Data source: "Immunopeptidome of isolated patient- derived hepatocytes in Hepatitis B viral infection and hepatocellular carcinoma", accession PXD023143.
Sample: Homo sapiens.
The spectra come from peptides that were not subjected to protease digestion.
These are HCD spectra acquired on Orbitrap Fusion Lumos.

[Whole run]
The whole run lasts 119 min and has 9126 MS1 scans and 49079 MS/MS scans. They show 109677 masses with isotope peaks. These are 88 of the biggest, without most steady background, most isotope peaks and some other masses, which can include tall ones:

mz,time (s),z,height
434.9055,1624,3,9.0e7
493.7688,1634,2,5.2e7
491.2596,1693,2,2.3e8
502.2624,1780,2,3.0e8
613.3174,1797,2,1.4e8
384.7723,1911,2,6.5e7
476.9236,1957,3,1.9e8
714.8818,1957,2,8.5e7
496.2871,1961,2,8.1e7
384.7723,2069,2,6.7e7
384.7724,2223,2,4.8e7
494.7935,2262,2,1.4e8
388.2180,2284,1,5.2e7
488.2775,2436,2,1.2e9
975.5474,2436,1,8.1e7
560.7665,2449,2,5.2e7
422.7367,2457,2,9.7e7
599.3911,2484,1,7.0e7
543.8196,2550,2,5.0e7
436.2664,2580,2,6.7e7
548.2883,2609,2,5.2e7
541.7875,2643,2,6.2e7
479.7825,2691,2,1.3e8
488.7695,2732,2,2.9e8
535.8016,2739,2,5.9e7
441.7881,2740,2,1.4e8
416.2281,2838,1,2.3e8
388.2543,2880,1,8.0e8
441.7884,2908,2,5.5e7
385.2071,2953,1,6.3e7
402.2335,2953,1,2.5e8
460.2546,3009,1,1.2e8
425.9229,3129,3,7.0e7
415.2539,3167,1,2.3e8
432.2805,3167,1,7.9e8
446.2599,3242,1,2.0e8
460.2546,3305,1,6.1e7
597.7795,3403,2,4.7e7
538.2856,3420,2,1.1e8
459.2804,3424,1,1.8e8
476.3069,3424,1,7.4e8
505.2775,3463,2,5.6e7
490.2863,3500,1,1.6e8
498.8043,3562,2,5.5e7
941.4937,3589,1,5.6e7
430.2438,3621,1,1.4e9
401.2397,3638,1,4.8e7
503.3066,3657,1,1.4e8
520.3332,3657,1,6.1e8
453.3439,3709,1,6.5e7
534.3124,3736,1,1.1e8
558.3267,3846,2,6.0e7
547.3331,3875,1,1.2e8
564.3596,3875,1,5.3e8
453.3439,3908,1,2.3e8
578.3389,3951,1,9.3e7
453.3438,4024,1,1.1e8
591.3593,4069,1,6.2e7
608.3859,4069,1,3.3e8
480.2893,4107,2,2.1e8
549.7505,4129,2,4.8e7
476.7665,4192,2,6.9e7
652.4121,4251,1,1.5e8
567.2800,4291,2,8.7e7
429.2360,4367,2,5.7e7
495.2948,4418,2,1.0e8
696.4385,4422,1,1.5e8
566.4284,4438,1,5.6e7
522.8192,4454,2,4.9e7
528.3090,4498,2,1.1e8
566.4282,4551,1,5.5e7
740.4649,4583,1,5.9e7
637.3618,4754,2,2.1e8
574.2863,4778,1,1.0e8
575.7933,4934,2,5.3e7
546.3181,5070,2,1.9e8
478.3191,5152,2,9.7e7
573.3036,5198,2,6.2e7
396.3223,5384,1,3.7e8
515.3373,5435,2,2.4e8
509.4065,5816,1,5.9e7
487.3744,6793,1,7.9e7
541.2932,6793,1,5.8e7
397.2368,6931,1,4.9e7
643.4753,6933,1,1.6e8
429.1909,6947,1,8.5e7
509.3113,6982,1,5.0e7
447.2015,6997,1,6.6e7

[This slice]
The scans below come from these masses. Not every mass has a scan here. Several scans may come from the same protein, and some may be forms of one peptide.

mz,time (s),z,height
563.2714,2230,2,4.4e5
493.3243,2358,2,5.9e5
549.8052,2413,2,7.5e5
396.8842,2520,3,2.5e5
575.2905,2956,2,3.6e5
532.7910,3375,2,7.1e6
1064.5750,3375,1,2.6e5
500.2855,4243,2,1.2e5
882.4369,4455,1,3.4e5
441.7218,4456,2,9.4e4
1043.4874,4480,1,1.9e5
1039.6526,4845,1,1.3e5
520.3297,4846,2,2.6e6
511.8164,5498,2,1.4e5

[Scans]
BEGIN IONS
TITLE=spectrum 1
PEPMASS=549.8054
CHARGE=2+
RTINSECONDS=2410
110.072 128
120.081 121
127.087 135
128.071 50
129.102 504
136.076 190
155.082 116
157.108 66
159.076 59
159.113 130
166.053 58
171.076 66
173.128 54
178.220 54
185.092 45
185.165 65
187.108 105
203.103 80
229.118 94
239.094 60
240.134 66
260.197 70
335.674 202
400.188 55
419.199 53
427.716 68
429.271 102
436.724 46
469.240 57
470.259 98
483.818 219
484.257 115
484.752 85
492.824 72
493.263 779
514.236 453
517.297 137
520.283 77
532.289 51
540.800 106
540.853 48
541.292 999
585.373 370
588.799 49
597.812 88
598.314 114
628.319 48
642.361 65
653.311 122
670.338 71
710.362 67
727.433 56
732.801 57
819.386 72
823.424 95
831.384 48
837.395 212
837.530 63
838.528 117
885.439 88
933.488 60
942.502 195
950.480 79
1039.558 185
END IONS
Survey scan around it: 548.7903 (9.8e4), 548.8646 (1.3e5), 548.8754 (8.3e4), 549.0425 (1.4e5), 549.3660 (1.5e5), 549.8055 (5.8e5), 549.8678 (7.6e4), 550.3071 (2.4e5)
Fragment annotation: 335.674 -> b5++, 419.199 -> b7-NH3++, 427.716 -> b7++, 429.271 -> y4, 484.257 -> b8++, 514.236 -> b4, 540.800 -> prec-H2O++, 541.292 -> prec-NH3++, 585.373 -> y5, 653.311 -> b5-NH3, 670.338 -> b5, 837.395 -> b7-NH3, 942.502 -> y8, 950.480 -> b8-NH3
Candidate sequences:
- RNQDRPSLL, 99%

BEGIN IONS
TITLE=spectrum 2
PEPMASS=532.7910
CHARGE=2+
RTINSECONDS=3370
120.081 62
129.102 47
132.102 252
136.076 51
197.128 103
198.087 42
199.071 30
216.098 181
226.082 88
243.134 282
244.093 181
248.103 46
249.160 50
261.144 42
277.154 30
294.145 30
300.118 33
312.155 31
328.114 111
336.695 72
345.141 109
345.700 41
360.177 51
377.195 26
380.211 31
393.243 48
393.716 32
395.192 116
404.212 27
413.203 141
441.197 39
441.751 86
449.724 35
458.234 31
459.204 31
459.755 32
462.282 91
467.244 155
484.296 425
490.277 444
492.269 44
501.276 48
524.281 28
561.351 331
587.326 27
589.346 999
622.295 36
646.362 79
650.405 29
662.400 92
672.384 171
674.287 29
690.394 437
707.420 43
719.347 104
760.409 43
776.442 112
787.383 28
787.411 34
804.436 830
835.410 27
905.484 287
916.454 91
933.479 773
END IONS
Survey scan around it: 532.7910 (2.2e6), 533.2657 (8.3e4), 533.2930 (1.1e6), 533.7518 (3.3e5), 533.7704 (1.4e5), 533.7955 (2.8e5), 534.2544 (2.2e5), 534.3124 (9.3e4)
Fragment annotation: 132.102 -> y1, 136.076 -> Imm-Y, 198.087 -> int(TN-H2O), 216.098 -> int(TN), 226.082 -> int(NE-H2O), 243.134 -> y2-H2O, 244.093 -> int(NE), 261.144 -> y2, 336.695 -> b6-H2O++, 345.141 -> int(TNE), 345.700 -> b6++, 377.195 -> b3, 393.716 -> b7-H2O++, 458.234 -> b8-H2O++, 459.204 -> y4-NH3, 462.282 -> a4, 467.244 -> b8++, 490.277 -> b4, 524.281 -> prec-NH3++, 561.351 -> a5, 589.346 -> b5, 662.400 -> a6, 672.384 -> b6-H2O, 690.394 -> b6, 776.442 -> a7, 787.411 -> b7-NH3, 804.436 -> b7, 905.484 -> a8, 916.454 -> b8-NH3, 933.479 -> b8
Candidate sequences:
- RYGLVTNEI, 99%

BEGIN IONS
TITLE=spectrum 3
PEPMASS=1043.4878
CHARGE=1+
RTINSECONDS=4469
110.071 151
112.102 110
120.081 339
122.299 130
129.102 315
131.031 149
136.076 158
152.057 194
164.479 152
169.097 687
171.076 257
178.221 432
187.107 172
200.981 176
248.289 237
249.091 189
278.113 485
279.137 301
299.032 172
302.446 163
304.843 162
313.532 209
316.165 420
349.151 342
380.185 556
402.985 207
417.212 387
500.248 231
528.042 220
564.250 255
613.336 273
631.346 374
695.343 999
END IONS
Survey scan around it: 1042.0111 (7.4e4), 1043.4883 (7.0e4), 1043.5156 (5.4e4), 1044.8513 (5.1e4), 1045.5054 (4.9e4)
Fragment annotation: 120.081 -> Imm-F, 136.076 -> Imm-Y, 278.113 -> b2, 279.137 -> y2, 316.165 -> int(PAF), 349.151 -> b3, 380.185 -> y3, 417.212 -> int(PAFT), 564.250 -> int(PAFTM[+15.9949]), 631.346 -> y6-CH4SO, 695.343 -> y6
Candidate sequences:
- NYAPAFTM[+15.9949]L, 99%

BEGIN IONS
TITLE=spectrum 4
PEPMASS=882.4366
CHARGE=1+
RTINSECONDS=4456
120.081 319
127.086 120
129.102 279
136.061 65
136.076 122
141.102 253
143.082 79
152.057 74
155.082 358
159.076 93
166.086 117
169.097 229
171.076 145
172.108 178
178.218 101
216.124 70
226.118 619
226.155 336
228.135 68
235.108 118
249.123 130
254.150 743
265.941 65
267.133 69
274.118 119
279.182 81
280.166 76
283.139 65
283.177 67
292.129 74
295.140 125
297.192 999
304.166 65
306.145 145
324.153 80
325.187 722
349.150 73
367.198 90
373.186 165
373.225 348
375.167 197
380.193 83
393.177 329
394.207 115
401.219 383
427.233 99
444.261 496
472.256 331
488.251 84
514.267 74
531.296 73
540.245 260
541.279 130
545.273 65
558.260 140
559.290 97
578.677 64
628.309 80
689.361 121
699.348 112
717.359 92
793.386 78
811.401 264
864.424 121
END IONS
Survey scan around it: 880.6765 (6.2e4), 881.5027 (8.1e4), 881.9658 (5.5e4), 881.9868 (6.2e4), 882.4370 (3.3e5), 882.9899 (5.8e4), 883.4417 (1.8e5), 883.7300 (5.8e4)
Fragment annotation: 120.081 -> Imm-F, 141.102 -> a2, 166.086 -> y1, 169.097 -> b2, 226.118 -> b3, 249.123 -> y2-H2O, 254.150 -> int(PGV), 267.133 -> y2, 274.118 -> int(FSG-H2O), 292.129 -> int(FSG), 297.192 -> a4, 304.166 -> int(GVF), 306.145 -> y3-H2O, 324.153 -> y3, 325.187 -> b4, 393.177 -> y4-H2O, 401.219 -> int(PGVF), 444.261 -> a5, 472.256 -> b5, 488.251 -> int(PGVFS), 531.296 -> a6, 540.245 -> y5-H2O, 541.279 -> b6-H2O, 545.273 -> int(PGVFSG), 558.260 -> y5, 559.290 -> b6, 689.361 -> a8, 699.348 -> b8-H2O, 717.359 -> b8, 793.386 -> y8-H2O, 811.401 -> y8, 864.424 -> prec-H2O
Candidate sequences:
- APGVFSGTF, 99%

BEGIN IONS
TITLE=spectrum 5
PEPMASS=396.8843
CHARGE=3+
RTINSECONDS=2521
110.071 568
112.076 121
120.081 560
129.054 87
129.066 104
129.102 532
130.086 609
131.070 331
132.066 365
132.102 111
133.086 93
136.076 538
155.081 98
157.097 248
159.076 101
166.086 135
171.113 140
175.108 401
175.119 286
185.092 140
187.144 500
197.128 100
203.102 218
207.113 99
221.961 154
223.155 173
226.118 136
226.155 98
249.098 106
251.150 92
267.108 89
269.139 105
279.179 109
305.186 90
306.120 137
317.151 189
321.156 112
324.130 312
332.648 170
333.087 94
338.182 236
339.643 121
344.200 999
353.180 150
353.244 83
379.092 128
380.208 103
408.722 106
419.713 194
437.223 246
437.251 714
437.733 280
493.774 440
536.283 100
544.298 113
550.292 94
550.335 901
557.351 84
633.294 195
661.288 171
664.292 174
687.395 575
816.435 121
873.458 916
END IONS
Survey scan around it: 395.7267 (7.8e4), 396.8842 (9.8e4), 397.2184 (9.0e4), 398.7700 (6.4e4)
Fragment annotation: 110.071 -> Imm-H, 136.076 -> Imm-Y, 171.113 -> int(IG), 175.108 -> a2, 175.119 -> y1, 185.092 -> b2-H2O, 203.102 -> b2, 223.155 -> int(HI-CO), 249.098 -> int(EH-H2O), 251.150 -> int(HI), 267.108 -> int(EH), 306.120 -> int(GEH-H2O), 321.156 -> y2-NH3, 324.130 -> int(GEH), 338.182 -> y2, 344.200 -> y5++, 408.722 -> y6++, 437.251 -> y3, 493.774 -> y8++, 544.298 -> y9++, 550.335 -> y4, 687.395 -> y5, 816.435 -> y6, 873.458 -> y7
Candidate sequences:
- TTIGEHIVYR, 99%

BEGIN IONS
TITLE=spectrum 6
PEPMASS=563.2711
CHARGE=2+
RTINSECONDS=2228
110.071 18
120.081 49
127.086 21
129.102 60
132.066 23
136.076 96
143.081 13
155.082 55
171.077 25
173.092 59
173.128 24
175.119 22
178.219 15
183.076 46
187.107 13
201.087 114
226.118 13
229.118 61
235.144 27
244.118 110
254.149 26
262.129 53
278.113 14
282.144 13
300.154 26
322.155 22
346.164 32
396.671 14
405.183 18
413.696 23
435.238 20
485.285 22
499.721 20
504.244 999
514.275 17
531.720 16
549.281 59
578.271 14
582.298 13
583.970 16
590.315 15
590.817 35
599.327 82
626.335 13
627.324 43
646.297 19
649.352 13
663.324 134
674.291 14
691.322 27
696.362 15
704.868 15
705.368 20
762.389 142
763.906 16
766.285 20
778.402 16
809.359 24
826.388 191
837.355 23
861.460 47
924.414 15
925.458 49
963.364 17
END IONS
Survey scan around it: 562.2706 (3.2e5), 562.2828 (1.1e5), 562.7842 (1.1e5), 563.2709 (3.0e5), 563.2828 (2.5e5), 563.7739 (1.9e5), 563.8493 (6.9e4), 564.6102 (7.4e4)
Fragment annotation: 136.076 -> Imm-Y, 173.092 -> a2, 175.119 -> y1, 183.076 -> b2-H2O, 201.087 -> b2, 282.144 -> b3-H2O, 300.154 -> b3, 322.155 -> y2, 405.183 -> y6-NH3++, 413.696 -> y6++, 435.238 -> y3, 485.285 -> y4-CH4SO, 549.281 -> y4, 599.327 -> y5-CH4SO, 646.297 -> y5-NH3, 663.324 -> y5, 762.389 -> y6-CH4SO, 809.359 -> y6-NH3, 826.388 -> y6, 861.460 -> y7-CH4SO, 925.458 -> y7
Candidate sequences:
- EAVYNNIM[+15.9949]R, 99%

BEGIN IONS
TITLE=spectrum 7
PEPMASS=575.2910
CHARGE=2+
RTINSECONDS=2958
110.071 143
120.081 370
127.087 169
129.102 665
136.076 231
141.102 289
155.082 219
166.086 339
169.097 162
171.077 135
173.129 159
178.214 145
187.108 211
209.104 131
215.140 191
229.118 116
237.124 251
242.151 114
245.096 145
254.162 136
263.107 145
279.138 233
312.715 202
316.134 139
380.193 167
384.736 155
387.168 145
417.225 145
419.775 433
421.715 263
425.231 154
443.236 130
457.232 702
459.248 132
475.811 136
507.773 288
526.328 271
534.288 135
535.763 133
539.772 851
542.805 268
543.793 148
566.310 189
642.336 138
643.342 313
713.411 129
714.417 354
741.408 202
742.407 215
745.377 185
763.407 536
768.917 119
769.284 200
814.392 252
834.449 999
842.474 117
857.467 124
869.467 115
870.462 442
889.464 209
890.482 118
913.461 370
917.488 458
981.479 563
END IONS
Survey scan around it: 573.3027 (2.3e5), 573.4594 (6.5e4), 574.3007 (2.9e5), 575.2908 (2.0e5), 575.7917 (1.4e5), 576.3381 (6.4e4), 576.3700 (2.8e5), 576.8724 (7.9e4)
Fragment annotation: 120.081 -> Imm-F, 141.102 -> a2, 166.086 -> y1, 169.097 -> b2, 237.124 -> y2, 242.151 -> int(AVA), 316.134 -> b3, 387.168 -> b4, 457.232 -> b9++, 507.773 -> y10-CH4SO++, 539.772 -> y10++, 763.407 -> y7, 814.392 -> b8, 834.449 -> y8, 913.461 -> b9, 917.488 -> y9-CH4SO, 981.479 -> y9
Candidate sequences:
- APM[+15.9949]AAERAVAF, 99%

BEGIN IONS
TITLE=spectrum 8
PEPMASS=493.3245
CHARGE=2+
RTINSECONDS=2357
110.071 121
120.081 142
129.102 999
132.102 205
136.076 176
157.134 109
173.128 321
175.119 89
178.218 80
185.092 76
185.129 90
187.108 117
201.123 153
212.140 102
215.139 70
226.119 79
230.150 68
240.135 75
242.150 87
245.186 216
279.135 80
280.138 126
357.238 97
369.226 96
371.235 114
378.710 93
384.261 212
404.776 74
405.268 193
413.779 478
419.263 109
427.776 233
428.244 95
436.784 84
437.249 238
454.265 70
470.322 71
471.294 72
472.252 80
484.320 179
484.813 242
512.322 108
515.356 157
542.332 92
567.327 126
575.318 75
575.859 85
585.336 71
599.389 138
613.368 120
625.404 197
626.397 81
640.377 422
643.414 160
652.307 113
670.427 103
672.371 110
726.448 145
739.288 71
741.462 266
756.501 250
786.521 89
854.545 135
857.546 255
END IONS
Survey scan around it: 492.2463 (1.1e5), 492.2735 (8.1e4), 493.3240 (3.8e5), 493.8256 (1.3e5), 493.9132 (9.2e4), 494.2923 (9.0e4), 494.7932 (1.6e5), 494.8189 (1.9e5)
Fragment annotation: 132.102 -> y1, 212.140 -> b2-H2O, 230.150 -> b2, 245.186 -> y2, 371.235 -> b7++, 384.261 -> int(KAAL), 419.263 -> b8-NH3++, 427.776 -> b8++, 454.265 -> b4-NH3, 471.294 -> b4, 484.320 -> prec-H2O++, 484.813 -> prec-NH3++, 515.356 -> y5, 599.389 -> b5, 643.414 -> y6, 670.427 -> b6, 741.462 -> b7, 756.501 -> y7, 854.545 -> b8, 857.546 -> y8
Candidate sequences:
- KTIQKAALL, 99%

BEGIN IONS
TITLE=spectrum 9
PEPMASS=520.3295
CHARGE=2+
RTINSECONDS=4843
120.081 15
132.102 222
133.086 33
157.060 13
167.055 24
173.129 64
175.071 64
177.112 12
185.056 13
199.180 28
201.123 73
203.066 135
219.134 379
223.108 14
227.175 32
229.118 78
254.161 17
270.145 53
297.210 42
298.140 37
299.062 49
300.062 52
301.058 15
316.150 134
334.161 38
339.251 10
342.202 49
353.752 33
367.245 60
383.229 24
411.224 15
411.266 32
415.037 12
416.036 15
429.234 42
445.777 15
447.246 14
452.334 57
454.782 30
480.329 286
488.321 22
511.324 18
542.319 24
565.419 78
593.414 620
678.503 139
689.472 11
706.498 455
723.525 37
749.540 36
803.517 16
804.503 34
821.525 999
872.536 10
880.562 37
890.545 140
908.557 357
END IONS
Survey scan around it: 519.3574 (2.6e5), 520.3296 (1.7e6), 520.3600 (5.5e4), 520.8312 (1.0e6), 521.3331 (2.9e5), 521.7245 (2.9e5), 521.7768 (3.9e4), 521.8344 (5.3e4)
Fragment annotation: 132.102 -> y1, 175.071 -> int(DS-CO), 185.056 -> int(DS-H2O), 199.180 -> int(II-CO), 201.123 -> y2-H2O, 203.066 -> int(DS), 219.134 -> y2, 227.175 -> int(II), 229.118 -> int(LD), 254.161 -> b2, 297.210 -> b5++, 316.150 -> y3-H2O, 334.161 -> y3, 339.251 -> a3, 342.202 -> int(LLD), 353.752 -> b6++, 367.245 -> b3, 411.266 -> b7++, 429.234 -> y4-H2O, 445.777 -> b8-H2O++, 447.246 -> y4, 452.334 -> a4, 454.782 -> b8++, 480.329 -> b4, 511.324 -> prec-H2O++, 542.319 -> y5-H2O, 565.419 -> a5, 593.414 -> b5, 678.503 -> a6, 689.472 -> b6-NH3, 706.498 -> b6, 803.517 -> b7-H2O, 804.503 -> b7-NH3, 821.525 -> b7, 880.562 -> a8, 890.545 -> b8-H2O, 908.557 -> b8
Candidate sequences:
- RPIILLDSL, 99%

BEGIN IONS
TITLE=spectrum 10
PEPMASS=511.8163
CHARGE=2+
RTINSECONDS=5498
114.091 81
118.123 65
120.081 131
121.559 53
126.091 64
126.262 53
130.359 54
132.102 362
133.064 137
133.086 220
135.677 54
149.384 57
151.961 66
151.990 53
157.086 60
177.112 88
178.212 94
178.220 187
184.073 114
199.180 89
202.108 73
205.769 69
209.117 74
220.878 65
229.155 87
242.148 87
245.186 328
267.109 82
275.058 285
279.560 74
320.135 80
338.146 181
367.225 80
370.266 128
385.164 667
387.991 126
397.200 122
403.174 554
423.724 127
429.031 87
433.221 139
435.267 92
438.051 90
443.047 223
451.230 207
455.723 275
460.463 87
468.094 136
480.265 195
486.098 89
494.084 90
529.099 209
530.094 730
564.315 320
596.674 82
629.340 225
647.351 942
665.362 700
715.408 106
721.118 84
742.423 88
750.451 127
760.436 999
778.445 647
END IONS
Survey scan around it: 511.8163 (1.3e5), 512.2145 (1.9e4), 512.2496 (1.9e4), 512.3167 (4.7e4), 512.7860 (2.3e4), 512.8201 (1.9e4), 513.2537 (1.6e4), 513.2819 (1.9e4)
Fragment annotation: 114.091 -> y1-H2O, 132.102 -> y1, 245.186 -> y2, 267.109 -> b2, 320.135 -> b3-H2O, 338.146 -> b3, 433.221 -> b4-H2O, 451.230 -> b4, 564.315 -> b5, 647.351 -> b6-H2O, 665.362 -> b6, 750.451 -> a7, 760.436 -> b7-H2O, 778.445 -> b7
Candidate sequences:
- EHALLTLLL, 99%

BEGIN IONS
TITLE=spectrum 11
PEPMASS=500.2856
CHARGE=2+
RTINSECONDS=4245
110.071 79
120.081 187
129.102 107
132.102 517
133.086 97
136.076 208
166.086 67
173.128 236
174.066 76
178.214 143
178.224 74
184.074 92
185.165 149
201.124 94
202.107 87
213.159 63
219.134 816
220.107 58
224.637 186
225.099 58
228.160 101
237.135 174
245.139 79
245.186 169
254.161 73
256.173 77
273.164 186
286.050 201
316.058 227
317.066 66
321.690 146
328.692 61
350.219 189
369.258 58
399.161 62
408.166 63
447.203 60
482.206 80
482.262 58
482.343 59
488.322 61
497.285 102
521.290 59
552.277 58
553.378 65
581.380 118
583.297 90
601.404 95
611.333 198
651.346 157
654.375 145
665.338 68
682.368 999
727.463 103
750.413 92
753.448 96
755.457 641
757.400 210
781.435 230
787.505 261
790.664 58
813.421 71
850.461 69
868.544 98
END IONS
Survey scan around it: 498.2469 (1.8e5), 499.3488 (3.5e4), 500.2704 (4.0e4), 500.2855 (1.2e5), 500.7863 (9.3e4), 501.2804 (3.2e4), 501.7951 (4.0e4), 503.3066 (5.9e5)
Fragment annotation: 110.071 -> Imm-H, 120.081 -> Imm-F, 132.102 -> y1, 201.124 -> y2-H2O, 219.134 -> y2, 237.135 -> b2, 350.219 -> b3, 497.285 -> b4, 611.333 -> b5, 654.375 -> a6, 665.338 -> b6-NH3, 682.368 -> b6, 781.435 -> b7, 850.461 -> b8-H2O
Candidate sequences:
- VHIFNAVSL, 99%

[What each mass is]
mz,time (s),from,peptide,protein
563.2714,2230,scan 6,EAVYNNIM[+15.9949]R,IFIH1
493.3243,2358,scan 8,KTIQKAALL,SKIC3
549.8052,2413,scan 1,RNQDRPSLL,CERS2
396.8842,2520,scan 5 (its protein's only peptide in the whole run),TTIGEHIVYR,GRIN3A (rests on one peptide)
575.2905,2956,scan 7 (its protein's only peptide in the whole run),APM[+15.9949]AAERAVAF,NR2F6 (rests on one peptide)
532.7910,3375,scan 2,RYGLVTNEI,IFIH1
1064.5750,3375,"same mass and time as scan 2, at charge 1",RYGLVTNEI,IFIH1
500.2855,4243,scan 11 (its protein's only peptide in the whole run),VHIFNAVSL,KLHDC3 (rests on one peptide)
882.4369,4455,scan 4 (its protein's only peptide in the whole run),APGVFSGTF,MIDN (rests on one peptide)
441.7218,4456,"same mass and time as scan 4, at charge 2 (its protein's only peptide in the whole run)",APGVFSGTF,MIDN (rests on one peptide)
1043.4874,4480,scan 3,NYAPAFTM[+15.9949]L,SKIC3
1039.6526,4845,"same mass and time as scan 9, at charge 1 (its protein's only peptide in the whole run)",RPIILLDSL,VCPIP1 (rests on one peptide)
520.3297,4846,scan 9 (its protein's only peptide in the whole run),RPIILLDSL,VCPIP1 (rests on one peptide)
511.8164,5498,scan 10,EHALLTLLL,CHPF2

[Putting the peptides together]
- Scans 2 and 6: 2 peptides of Interferon-induced helicase C domain-containing protein 1 (IFIH1, Q9BYX4). These scans cover residues 451-459 and 806-814 of its 1025 residues.
- Scans 3 and 8: 2 peptides of Superkiller complex protein 3 (SKIC3, Q6PGP7). These scans cover residues 978-986 and 1257-1265 of its 1564 residues.